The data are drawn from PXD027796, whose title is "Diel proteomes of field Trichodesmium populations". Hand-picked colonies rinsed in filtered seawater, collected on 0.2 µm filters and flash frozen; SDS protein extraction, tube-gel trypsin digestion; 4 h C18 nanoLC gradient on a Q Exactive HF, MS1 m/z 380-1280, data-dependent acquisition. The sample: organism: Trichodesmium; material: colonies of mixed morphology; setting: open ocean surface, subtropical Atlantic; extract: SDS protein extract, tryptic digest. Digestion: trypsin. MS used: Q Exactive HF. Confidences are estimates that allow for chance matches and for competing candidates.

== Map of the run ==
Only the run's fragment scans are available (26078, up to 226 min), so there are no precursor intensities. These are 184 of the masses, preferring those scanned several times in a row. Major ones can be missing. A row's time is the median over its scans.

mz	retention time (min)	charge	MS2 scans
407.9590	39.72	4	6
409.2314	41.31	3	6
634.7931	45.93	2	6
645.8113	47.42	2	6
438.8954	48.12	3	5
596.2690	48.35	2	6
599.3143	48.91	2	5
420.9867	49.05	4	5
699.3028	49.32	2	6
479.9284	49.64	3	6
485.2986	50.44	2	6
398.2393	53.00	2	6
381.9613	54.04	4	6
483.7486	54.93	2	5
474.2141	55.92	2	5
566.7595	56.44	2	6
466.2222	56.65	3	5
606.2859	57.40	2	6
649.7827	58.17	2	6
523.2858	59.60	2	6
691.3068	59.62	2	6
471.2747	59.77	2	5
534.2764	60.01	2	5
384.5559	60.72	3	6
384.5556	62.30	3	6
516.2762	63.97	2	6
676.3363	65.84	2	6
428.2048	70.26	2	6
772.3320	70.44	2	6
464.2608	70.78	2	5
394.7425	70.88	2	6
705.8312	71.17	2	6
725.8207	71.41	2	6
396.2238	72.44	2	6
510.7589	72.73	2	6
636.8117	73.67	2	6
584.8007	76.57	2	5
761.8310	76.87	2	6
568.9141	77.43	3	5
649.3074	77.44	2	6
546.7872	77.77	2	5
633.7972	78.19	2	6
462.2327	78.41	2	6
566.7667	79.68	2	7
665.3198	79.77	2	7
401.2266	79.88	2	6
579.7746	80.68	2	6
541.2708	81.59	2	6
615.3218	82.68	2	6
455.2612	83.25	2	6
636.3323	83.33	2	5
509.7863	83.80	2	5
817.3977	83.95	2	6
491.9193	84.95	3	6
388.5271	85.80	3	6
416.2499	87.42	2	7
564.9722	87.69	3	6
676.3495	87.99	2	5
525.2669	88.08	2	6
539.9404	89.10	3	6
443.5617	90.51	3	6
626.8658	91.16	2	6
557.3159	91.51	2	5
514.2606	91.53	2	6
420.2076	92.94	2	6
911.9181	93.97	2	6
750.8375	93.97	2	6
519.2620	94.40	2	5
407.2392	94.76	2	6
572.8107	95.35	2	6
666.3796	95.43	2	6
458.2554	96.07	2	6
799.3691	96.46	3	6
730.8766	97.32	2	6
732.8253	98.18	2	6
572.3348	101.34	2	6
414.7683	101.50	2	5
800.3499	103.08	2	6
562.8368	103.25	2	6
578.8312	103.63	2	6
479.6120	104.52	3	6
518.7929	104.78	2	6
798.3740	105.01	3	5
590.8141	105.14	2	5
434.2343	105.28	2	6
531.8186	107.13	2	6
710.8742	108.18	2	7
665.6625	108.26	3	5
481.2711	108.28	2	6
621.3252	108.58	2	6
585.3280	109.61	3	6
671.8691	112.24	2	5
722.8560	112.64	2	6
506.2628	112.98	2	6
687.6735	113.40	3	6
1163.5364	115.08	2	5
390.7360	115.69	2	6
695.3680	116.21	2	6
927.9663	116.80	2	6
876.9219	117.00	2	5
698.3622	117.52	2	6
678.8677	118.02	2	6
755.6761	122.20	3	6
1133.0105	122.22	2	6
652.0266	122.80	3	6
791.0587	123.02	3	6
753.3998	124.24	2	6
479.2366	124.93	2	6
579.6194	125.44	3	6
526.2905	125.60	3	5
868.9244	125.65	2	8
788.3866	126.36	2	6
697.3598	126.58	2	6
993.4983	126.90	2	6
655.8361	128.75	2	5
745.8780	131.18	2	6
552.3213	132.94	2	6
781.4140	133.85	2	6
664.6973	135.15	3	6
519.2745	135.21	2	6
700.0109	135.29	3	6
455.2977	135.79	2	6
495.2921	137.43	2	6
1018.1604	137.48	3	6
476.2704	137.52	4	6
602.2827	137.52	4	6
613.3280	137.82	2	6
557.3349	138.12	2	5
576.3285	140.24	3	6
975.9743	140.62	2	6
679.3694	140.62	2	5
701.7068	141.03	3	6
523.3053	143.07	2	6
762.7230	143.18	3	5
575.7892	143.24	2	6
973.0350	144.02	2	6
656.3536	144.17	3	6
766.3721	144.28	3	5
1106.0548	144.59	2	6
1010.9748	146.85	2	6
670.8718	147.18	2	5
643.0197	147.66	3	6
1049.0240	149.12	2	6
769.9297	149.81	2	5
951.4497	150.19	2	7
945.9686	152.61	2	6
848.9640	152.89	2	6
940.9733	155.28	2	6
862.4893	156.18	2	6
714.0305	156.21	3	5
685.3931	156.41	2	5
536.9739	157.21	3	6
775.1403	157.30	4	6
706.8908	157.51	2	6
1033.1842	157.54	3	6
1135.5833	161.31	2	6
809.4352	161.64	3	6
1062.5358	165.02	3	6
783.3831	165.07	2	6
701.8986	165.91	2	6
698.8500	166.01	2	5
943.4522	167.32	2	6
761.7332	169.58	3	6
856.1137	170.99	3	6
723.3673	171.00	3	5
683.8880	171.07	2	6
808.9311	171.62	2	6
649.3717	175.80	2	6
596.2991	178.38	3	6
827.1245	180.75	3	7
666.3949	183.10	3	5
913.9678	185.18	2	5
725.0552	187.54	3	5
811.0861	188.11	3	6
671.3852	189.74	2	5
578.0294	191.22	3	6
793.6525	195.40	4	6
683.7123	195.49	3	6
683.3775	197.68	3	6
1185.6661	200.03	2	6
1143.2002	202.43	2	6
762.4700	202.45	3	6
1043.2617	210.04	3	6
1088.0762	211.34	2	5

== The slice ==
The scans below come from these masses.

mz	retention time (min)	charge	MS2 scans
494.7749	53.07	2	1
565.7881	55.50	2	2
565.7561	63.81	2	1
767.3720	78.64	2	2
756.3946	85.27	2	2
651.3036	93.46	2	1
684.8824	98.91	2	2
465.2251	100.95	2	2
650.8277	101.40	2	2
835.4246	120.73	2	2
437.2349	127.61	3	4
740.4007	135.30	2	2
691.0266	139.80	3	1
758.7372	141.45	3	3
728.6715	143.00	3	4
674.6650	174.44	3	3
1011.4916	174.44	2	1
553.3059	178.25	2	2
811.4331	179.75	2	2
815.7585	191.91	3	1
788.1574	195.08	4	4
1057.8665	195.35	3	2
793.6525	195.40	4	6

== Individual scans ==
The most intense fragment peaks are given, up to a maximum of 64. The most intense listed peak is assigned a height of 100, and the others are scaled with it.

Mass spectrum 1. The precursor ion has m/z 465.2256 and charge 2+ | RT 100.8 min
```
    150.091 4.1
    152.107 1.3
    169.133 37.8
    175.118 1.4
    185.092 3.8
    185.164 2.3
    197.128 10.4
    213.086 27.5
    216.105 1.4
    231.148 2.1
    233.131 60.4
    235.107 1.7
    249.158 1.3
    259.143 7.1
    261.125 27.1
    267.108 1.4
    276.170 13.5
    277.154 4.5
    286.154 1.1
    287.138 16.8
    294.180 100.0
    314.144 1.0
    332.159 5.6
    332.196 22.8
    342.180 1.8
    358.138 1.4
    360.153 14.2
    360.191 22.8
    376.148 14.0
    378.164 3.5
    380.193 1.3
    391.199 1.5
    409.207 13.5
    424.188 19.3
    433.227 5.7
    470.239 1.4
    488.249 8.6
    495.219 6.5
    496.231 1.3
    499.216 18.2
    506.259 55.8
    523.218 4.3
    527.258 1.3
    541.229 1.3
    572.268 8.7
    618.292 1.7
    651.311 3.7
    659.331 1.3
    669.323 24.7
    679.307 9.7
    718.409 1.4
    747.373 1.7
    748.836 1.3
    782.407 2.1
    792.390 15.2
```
Fragment matches:
mz,ion
185.09,internal-PD-CO
197.13,b2-CH4SO
213.09,internal-PD
233.13,a2
261.13,b2
276.17,y2-H2O
277.15,y2-NH3
294.18,y2
360.15,internal-PDF
360.19,b3-CH4SO
376.15,internal-YPD
391.20,y3-H2O
409.21,y3
424.19,b3
433.23,prec-CH4SO²⁺
488.25,y4-H2O
506.26,y4
523.22,internal-YPDF
572.27,b5-CH4SO
651.31,y5-H2O
669.32,y5
782.41,y6
Peptide: M(ox)LYPDFK
ID confidence: 0.85

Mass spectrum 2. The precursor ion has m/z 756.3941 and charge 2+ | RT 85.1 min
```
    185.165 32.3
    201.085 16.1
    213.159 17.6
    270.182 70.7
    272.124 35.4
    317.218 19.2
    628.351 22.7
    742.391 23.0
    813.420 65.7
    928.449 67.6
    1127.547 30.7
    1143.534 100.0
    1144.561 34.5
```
Fragment matches:
mz,ion
185.17,a2
213.16,b2
270.18,b3
742.39,y7
813.42,y8
928.45,y9
1143.53,y11
Peptide: IVGVSQDAN(deam)GNPALR
ID confidence: 0.40
Also possible: IVGVSQDANGN(deam)PALR, probability 0.40
Positional isomers that this scan does not fully resolve.

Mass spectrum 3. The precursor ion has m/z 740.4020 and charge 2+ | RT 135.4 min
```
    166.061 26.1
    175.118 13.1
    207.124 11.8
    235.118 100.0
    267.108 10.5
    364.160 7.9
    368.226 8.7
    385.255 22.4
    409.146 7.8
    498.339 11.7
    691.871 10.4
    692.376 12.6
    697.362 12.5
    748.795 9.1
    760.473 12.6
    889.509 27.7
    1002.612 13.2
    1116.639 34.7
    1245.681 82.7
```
Fragment matches:
mz,ion
175.12,y1
207.12,a2
235.12,b2
267.11,internal-HE
364.16,b3
368.23,y3-NH3
385.26,y3
498.34,y4
691.87,y11²⁺
692.38,y11²⁺ iso1
760.47,y6
889.51,y7
1116.64,y9
1245.68,y10
Peptide: PHENLEYVLPIR
ID confidence: 0.99

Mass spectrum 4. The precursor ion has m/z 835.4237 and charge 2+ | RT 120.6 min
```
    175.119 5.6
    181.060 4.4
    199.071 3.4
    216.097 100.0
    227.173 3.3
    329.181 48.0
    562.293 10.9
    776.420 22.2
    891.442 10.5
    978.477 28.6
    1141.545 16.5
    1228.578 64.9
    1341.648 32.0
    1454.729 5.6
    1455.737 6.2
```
Fragment matches:
mz,ion
175.12,y1
199.07,b2-NH3
216.10,b2
227.17,internal-II
329.18,b3
562.29,y5
776.42,y7
891.44,y8
978.48,y9
1141.55,y10
1228.58,y11
1341.65,y12
Peptide: SQIISYSDTLSSNVR
ID confidence: 0.99

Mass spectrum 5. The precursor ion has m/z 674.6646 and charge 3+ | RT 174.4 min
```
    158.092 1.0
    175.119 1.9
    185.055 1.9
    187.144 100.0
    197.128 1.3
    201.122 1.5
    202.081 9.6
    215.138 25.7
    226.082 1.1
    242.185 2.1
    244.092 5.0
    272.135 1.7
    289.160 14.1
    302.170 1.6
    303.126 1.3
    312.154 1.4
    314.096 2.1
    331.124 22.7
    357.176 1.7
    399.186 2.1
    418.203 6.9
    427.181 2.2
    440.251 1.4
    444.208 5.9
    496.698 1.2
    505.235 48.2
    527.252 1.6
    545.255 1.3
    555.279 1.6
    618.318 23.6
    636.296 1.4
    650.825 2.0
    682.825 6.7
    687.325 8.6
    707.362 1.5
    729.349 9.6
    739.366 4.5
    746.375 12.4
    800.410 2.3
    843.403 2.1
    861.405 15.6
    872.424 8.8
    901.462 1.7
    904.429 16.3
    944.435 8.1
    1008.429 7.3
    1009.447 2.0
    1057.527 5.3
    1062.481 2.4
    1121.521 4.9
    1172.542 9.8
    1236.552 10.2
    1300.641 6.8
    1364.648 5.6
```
Fragment matches:
mz,ion
158.09,y1-NH3
175.12,y1
201.12,internal-LS
242.19,internal-IK
244.09,internal-DQ
272.14,y3-NH3
289.16,y3
302.17,internal-LST
331.12,internal-SEGG
357.18,internal-DQI
399.19,b4-NH3
418.20,y4
444.21,internal-DQIS
505.24,y5
545.26,b5
618.32,y6
650.83,y12-CH4SO²⁺
682.83,y12²⁺
729.35,y7-NH3
739.37,y13²⁺
746.38,y7
861.41,y8
901.46,b8
944.44,y9-CH4SO
1008.43,y9
1057.53,y10-CH4SO
1121.52,y10
1236.55,y11
1300.64,y12-CH4SO
1364.65,y12
Peptide: NLSTEIKDIM(ox)DQISEGGR
ID confidence: 0.95

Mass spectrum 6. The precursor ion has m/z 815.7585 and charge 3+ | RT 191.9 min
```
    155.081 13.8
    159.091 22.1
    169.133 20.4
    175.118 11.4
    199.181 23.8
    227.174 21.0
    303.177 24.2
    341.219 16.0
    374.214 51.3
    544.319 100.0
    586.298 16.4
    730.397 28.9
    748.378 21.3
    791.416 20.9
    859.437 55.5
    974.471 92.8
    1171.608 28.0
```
Fragment matches:
mz,ion
155.08,internal-GP
159.09,immonium W
175.12,y1
199.18,a2
227.17,b2
303.18,y3
341.22,b3
374.21,y4
544.32,y6
730.40,y7
859.44,y8
974.47,y9
Peptide: LINYC(cam)LIVGGTGPLDEWGIAGAR
ID confidence: 0.90

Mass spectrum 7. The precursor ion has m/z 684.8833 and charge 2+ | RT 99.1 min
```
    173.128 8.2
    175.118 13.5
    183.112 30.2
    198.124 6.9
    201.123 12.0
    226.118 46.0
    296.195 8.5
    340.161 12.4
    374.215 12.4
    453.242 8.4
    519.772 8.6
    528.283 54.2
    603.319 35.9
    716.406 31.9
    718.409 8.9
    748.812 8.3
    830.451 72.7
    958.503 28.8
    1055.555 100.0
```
Fragment matches:
mz,ion
173.13,a2
175.12,y1
183.11,b2-H2O
198.12,internal-PQ-CO
201.12,b2
226.12,internal-PQ
296.20,b3-H2O
340.16,internal-PQN
374.22,y3
453.24,internal-LPQN
519.77,y9-NH3²⁺
528.28,y9²⁺
603.32,y5
716.41,y6
830.45,y7
958.50,y8
1055.56,y9
Peptide: VTLPQNLTQAQR
ID confidence: 0.99

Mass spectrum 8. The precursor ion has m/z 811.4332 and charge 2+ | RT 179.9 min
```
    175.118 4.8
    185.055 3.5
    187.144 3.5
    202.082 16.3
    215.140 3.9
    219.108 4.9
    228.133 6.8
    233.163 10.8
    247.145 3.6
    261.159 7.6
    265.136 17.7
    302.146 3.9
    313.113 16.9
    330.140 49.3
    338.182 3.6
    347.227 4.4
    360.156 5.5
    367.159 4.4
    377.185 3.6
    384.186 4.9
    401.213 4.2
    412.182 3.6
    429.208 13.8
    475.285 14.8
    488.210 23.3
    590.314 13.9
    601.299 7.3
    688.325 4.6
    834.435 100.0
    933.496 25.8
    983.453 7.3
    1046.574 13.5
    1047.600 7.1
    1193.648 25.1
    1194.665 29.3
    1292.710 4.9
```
Fragment matches:
mz,ion
185.06,b2-NH3
202.08,b2
228.13,internal-QV
233.16,internal-FL-CO
247.15,internal-VF
261.16,internal-FL
302.15,a3
313.11,b3-NH3
330.14,b3
347.23,y3
360.16,internal-PFD
401.21,a4
412.18,b4-NH3
429.21,b4
475.29,y4
488.21,internal-PFDQ
590.31,y5
601.30,internal-PFDQL
688.33,internal-PFDQLS
834.44,y7
933.50,y8
1046.57,y9
1193.65,y10
1292.71,y11
Peptide: SNQVFLVPFDQLSK
ID confidence: 0.99

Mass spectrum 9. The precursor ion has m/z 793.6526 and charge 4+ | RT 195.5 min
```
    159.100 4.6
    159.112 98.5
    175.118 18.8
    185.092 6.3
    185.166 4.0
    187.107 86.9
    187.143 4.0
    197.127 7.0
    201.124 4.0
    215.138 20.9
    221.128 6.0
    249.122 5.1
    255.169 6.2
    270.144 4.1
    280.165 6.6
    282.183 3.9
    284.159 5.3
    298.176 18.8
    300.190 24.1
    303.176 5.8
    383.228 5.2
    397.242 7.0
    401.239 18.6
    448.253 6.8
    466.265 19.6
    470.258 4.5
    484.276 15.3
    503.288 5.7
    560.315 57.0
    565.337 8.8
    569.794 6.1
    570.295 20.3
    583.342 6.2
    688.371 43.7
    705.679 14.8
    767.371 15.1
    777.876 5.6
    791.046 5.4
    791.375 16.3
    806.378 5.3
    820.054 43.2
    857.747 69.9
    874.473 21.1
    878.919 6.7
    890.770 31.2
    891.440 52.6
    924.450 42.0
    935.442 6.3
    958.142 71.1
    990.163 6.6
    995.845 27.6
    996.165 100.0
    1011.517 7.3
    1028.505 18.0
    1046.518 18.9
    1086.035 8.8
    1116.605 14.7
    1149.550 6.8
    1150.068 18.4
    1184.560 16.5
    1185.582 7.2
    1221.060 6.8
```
Fragment matches:
mz,ion
159.11,a2
175.12,y1
185.09,internal-PS
187.11,b2
187.14,internal-IT-CO
197.13,internal-IT-H2O
201.12,internal-TV
215.14,internal-IT
282.18,b3-H2O
300.19,b3
303.18,y2
383.23,b4-H2O
401.24,b4
484.28,b5-H2O
503.29,y4
560.32,y5
583.34,b6-H2O
688.37,y6
767.37,y22³⁺
791.05,y23³⁺
857.75,y25³⁺
874.47,y8
890.77,y26³⁺
924.45,y27³⁺
958.14,y28³⁺
995.85,y29³⁺
1028.51,b21²⁺
1046.52,y20²⁺
1116.61,y10
1149.55,b23²⁺
1184.56,b24-NH3²⁺
Peptide: SVITTVVTAADAAGRFPSSSDLESVQGSIQR with a sodium ion in place of a proton (+21.982 Da); the site is not settled
ID confidence: 0.90

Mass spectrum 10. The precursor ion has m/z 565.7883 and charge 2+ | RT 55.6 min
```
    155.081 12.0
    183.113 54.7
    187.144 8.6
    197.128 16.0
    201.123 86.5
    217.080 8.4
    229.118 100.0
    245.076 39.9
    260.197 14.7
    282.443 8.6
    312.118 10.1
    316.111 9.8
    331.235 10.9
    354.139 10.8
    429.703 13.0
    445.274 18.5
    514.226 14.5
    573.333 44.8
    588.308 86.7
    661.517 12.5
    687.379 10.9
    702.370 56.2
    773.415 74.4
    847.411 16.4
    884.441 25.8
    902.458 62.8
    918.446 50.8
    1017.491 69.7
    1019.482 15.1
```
Fragment matches:
mz,ion
201.12,a2
217.08,internal-DE-CO
229.12,b2
245.08,internal-DE
260.20,y2
331.24,y3
445.27,y4
702.37,y6
773.42,y7
884.44,y8-H2O
902.46,y8
1017.49,y9
Peptide: LDEAE(me)NNALK
ID confidence: 0.40

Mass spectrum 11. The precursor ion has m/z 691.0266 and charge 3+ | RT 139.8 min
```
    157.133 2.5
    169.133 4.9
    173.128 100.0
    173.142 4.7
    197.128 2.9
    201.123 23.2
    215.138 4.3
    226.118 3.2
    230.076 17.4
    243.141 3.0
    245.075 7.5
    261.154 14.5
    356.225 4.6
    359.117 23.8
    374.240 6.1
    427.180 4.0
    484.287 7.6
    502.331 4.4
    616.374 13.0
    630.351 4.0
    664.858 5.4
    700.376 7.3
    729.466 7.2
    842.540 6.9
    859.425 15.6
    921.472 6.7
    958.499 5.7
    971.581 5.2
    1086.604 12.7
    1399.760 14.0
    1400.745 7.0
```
Fragment matches:
mz,ion
173.13,a2
201.12,b2
230.08,internal-ND
245.08,internal-DE
261.15,y2
356.23,y3-H2O
359.12,internal-NDE
374.24,y3
502.33,y4
616.37,y5
664.86,y11²⁺
700.38,y12²⁺
971.58,y8
1086.60,y9
Peptide: SLNDEIANQDE(me)VINKLNK
ID confidence: 0.60
Also possible: SLNDEIANQD(me)EVINKLNK, probability 0.05
Positional isomers that this scan does not fully resolve.

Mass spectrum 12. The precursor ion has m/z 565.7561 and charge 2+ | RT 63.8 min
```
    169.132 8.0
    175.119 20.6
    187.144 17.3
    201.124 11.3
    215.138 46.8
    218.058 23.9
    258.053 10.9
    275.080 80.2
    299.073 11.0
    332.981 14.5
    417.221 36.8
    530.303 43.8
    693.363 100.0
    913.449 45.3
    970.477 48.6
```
Fragment matches:
mz,ion
175.12,y1
218.06,b2
275.08,b3
417.22,y3
530.30,y4
693.36,y5
913.45,y7
970.48,y8
Peptide: C(cam)GGYYINQR
ID confidence: 0.99

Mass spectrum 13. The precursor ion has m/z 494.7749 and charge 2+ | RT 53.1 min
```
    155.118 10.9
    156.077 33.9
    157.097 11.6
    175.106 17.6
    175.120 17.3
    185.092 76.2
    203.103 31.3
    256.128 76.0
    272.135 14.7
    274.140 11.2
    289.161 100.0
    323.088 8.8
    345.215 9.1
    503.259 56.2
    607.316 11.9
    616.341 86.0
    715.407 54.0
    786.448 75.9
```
Fragment matches:
mz,ion
175.11,a2
175.12,y1
185.09,b2-H2O
203.10,b2
256.13,b3-H2O
272.14,y2-NH3
274.14,b3
289.16,y2
503.26,y4
616.34,y5
715.41,y6
786.45,y7
Peptide: TTAVLVDNR
ID confidence: 0.99

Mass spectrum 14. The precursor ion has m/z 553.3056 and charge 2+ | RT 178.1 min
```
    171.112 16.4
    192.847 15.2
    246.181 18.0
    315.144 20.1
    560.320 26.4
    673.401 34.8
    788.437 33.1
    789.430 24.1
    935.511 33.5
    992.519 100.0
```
Fragment matches:
mz,ion
171.11,b2
246.18,y2
315.14,internal-WQ
560.32,y4
673.40,y5
788.44,y6
935.51,y7
992.52,y8
Peptide: LGFDLWQVK
ID confidence: 0.99

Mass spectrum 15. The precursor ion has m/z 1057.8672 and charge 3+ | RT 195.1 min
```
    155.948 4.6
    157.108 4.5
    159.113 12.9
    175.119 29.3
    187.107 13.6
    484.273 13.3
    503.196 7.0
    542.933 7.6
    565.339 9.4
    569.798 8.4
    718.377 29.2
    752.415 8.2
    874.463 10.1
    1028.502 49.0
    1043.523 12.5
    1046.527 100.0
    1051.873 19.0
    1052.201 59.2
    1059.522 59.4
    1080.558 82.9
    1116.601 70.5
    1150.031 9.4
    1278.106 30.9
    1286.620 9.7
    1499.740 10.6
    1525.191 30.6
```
Fragment matches:
mz,ion
157.11,y1-H2O
159.11,a2
175.12,y1
187.11,b2
484.27,b5-H2O
718.38,b15²⁺
874.46,y8
1028.50,b21²⁺
1046.53,y20²⁺
1051.87,prec-H2O³⁺
1052.20,prec-NH3³⁺
1080.56,b11
1116.60,y10
Peptide: SVITTVVTAADAAGRFPSSSDLESVQGSIQR with a sodium ion in place of a proton (+21.982 Da) (unlocalised)
ID confidence: 0.40

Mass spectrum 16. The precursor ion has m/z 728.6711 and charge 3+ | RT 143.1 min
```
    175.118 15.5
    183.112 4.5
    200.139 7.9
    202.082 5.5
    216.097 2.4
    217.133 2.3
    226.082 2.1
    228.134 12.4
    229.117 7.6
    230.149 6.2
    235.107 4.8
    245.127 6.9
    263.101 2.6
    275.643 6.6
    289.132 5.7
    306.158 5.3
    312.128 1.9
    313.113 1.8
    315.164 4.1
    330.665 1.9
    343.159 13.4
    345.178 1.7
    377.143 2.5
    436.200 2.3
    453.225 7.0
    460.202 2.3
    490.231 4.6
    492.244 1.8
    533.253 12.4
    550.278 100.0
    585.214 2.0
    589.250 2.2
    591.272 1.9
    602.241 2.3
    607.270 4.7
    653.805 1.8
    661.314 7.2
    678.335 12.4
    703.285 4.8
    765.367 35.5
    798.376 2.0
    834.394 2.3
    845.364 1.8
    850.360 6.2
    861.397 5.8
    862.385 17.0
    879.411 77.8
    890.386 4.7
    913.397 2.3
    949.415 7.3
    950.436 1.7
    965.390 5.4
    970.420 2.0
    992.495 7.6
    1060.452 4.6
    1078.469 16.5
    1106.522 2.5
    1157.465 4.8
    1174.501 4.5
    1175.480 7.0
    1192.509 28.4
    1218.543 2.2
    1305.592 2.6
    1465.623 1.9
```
Fragment matches:
mz,ion
175.12,y1
200.14,a3
202.08,internal-NS
216.10,internal-SQ
217.13,internal-PF-CO
228.13,b3
229.12,internal-LD
230.15,internal-TK
235.11,internal-DF-CO
245.13,internal-PF
263.10,internal-DF
275.64,y4²⁺
289.13,y2-NH3
306.16,y2
315.16,a4
343.16,b4
345.18,internal-TKD
436.20,y3-NH3
453.23,y3
460.20,internal-TKDD
490.23,b5
492.24,internal-DFTK
533.25,y4-NH3
550.28,y4
591.27,b6
661.31,y5-NH3
678.34,y5
765.37,y6
834.39,b8
861.40,y7-H2O
862.39,y7-NH3
879.41,y7
949.42,b9
970.42,y16-NH3²⁺
992.50,y8
1060.45,b10-H2O
1078.47,b10
1174.50,b11-H2O
1175.48,b11-NH3
1192.51,b11
1218.54,y10-NH3
1305.59,b12
1465.62,y12
Peptide: GGLDFTKDDENINSQPFMR
ID confidence: 0.99

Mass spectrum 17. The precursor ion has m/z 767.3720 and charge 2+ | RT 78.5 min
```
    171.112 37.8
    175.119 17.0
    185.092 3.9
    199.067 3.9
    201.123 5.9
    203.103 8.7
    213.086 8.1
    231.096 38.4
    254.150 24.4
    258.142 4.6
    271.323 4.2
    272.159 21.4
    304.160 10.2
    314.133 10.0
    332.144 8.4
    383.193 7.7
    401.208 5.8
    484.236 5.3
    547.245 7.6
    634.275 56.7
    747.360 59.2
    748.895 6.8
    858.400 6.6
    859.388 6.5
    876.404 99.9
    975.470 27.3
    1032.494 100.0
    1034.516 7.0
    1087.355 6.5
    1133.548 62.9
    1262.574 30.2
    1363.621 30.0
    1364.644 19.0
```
Fragment matches: nothing assigned
Peptide: none found

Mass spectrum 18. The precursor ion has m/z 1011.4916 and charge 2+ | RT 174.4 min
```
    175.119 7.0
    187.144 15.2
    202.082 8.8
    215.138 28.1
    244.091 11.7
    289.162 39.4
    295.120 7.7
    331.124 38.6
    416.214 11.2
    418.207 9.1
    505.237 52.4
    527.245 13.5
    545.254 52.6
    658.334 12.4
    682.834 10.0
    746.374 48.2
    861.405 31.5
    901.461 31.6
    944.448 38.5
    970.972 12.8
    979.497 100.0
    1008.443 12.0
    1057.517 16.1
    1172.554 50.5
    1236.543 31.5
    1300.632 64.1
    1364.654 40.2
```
Same neutral mass as scan 5, in a different charge state and at about the same time. Recurring here: that scan's y4, y5, y7, y8, y9, y11, y12 and y12²⁺.
Fragment matches:
mz,ion
175.12,y1
244.09,internal-DQ
289.16,y3
331.12,internal-SEGG
416.21,b4
418.21,y4
505.24,y5
527.25,b5-H2O
545.25,b5
658.33,b6
682.83,y12²⁺
746.37,y7
861.41,y8
901.46,b8
944.45,y9-CH4SO
979.50,prec-CH4SO²⁺
1008.44,y9
1172.55,y11-CH4SO
1236.54,y11
1364.65,y12
Peptide: NLSTEIKDIM(ox)DQISEGGR
ID confidence: 0.99

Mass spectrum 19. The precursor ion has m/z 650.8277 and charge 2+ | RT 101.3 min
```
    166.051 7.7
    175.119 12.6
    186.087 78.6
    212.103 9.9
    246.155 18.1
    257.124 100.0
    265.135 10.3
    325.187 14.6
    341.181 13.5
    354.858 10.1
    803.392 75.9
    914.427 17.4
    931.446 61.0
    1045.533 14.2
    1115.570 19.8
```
Fragment matches:
mz,ion
175.12,y1
186.09,b2
246.16,y2
257.12,b3
803.39,y7
914.43,y8-NH3
931.45,y8
1115.57,y10
Peptide: ANALQGELEEAR
ID confidence: 0.99

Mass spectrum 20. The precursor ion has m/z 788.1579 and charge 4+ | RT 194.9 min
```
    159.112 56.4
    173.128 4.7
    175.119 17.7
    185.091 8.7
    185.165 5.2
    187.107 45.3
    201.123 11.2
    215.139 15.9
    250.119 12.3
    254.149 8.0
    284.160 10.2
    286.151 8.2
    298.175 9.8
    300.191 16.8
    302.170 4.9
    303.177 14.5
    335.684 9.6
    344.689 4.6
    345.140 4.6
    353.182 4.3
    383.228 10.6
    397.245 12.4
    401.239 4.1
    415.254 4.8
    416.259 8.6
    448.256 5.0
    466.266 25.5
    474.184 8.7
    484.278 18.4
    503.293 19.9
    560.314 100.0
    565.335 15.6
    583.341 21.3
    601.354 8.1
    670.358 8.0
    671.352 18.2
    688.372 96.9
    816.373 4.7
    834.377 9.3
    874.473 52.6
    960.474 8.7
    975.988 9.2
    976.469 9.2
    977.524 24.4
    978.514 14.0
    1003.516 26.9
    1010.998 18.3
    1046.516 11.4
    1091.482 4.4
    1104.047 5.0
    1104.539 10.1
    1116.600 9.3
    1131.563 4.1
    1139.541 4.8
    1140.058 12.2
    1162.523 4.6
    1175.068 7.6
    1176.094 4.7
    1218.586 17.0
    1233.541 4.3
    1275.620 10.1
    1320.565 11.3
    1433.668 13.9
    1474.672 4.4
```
Compared with scan 9, the neutral mass is about 21.98 Da lighter. Recurring here: that scan's y1, y2, y4, y5, y6, y8, y10 and y20²⁺.
Fragment matches:
mz,ion
159.11,a2
173.13,internal-TV-CO
175.12,y1
185.09,internal-PS
187.11,b2
201.12,internal-TV
215.14,internal-IT
284.16,internal-TTV-H2O
286.15,y2-NH3
300.19,b3
302.17,internal-TTV
303.18,y2
335.68,y6-H2O²⁺
344.69,y6²⁺
383.23,b4-H2O
401.24,b4
415.25,internal-VITT
416.26,y3
474.18,internal-PSSSD
484.28,b5-H2O
503.29,y4
560.31,y5
583.34,b6-H2O
601.35,b6
670.36,y6-H2O
671.35,y6-NH3
688.37,y6
874.47,y8
1003.52,y9
1011.00,y19²⁺
1046.52,y20²⁺
1116.60,y10
1175.07,y23²⁺
Peptide: SVITTVVTAADAAGRFPSSSDLESVQGSIQR
ID confidence: 0.99

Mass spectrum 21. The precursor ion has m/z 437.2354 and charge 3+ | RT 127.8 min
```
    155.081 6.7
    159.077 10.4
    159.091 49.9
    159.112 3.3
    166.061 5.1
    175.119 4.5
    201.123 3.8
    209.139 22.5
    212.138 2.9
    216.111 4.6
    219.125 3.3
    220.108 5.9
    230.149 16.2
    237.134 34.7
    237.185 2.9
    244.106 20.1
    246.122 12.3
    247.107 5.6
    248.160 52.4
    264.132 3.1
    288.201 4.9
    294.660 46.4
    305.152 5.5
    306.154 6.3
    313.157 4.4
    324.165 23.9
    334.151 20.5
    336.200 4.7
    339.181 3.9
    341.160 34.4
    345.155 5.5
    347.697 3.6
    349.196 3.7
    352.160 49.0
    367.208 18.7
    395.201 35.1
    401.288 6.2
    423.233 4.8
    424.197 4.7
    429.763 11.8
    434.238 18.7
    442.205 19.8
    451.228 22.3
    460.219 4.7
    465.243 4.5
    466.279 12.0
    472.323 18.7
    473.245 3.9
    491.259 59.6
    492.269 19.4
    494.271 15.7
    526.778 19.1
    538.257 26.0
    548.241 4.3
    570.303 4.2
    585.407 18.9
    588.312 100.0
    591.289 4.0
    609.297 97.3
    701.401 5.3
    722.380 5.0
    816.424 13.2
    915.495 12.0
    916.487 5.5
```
Fragment matches:
mz,ion
155.08,internal-PG
159.08,b2
159.09,immonium W
209.14,internal-VH-CO
216.11,internal-GW-CO
230.15,a3
237.13,internal-VH
244.11,internal-GW
248.16,y2
294.66,y5²⁺
305.15,b6²⁺
306.15,internal-SVH-H2O
324.17,internal-SVH
336.20,internal-VHV
341.16,internal-PGW
345.16,internal-GWT
352.16,internal-HVD
367.21,a4
395.20,b4
423.23,internal-SVHV
434.24,y3
442.21,internal-PGWT
451.23,internal-VHVD
465.24,internal-HVDL
466.28,a5
473.25,y4-H2O
491.26,y4
494.27,b5
526.78,y9²⁺
570.30,y5-H2O
588.31,y5
591.29,b6-H2O
609.30,b6
701.40,y6
722.38,b7
816.42,y7
915.50,y8
Peptide: ASVHVDLPGWTK
ID confidence: 0.99

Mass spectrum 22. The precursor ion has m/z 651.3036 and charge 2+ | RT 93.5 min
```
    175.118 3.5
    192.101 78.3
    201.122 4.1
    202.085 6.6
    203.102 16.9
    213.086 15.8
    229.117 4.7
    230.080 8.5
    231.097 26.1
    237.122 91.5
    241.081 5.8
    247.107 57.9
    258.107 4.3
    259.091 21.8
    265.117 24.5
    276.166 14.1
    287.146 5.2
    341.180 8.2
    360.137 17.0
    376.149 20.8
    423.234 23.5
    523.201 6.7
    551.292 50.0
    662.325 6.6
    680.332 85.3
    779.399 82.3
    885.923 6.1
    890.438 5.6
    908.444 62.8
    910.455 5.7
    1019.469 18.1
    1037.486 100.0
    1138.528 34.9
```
Fragment matches:
mz,ion
201.12,internal-EV-CO
203.10,internal-TE-CO
213.09,internal-TE-H2O
229.12,internal-EV
231.10,internal-TE
237.12,a2
241.08,internal-EE-H2O
247.11,b2-H2O
258.11,internal-EQ
259.09,internal-EE
265.12,b2
276.17,y2
360.14,internal-TEE
376.15,b3-H2O
423.23,y3
523.20,b4
551.29,y4
662.33,y5-H2O
680.33,y5
779.40,y6
890.44,y7-H2O
908.44,y7
1019.47,y8-H2O
1037.49,y8
1138.53,y9
Peptide: YTEEVEQFRT
ID confidence: 0.99

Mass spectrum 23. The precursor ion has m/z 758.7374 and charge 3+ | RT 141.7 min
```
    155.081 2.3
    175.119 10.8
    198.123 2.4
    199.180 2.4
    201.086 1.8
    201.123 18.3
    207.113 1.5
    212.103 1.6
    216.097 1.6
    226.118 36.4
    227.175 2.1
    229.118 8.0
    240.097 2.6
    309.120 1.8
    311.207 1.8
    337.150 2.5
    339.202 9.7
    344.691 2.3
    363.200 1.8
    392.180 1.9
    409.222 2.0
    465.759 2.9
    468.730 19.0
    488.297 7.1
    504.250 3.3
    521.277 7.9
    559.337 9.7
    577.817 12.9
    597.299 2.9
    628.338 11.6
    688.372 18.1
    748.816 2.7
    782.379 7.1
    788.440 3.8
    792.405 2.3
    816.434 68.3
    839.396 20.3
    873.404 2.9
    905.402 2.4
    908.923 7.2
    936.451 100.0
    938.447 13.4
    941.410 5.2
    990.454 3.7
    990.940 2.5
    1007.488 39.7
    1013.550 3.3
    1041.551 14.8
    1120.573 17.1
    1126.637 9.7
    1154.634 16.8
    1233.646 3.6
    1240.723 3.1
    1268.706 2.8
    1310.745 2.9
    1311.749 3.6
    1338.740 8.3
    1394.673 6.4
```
Fragment matches: nothing assigned
Peptide: no peptide assigned

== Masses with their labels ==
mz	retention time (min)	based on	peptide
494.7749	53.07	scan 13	TTAVLVDNR
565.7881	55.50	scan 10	LDEAE(me)NNALK (only a guess)
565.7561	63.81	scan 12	C(cam)GGYYINQR
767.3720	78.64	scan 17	no label
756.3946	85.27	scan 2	IVGVSQDAN(deam)GNPALR (only a guess)
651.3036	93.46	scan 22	YTEEVEQFRT
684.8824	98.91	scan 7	VTLPQNLTQAQR
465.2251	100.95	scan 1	M(ox)LYPDFK
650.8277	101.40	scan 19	ANALQGELEEAR
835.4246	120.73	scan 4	SQIISYSDTLSSNVR
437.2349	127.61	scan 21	ASVHVDLPGWTK
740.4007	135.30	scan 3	PHENLEYVLPIR
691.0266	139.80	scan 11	SLNDEIANQDE(me)VINKLNK (uncertain)
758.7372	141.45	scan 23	no label
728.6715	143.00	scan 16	GGLDFTKDDENINSQPFMR
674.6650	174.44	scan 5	NLSTEIKDIM(ox)DQISEGGR
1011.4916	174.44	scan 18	NLSTEIKDIM(ox)DQISEGGR
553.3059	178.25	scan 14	LGFDLWQVK
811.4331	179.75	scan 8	SNQVFLVPFDQLSK
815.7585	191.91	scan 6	LINYC(cam)LIVGGTGPLDEWGIAGAR
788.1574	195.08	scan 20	SVITTVVTAADAAGRFPSSSDLESVQGSIQR
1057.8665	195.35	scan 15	SVITTVVTAADAAGRFPSSSDLESVQGSIQR and a sodium ion in place of a proton (+21.982 Da), position not fixed by the fragments (only a guess)
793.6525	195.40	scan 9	SVITTVVTAADAAGRFPSSSDLESVQGSIQR plus a sodium ion in place of a proton (+21.982 Da), site not determined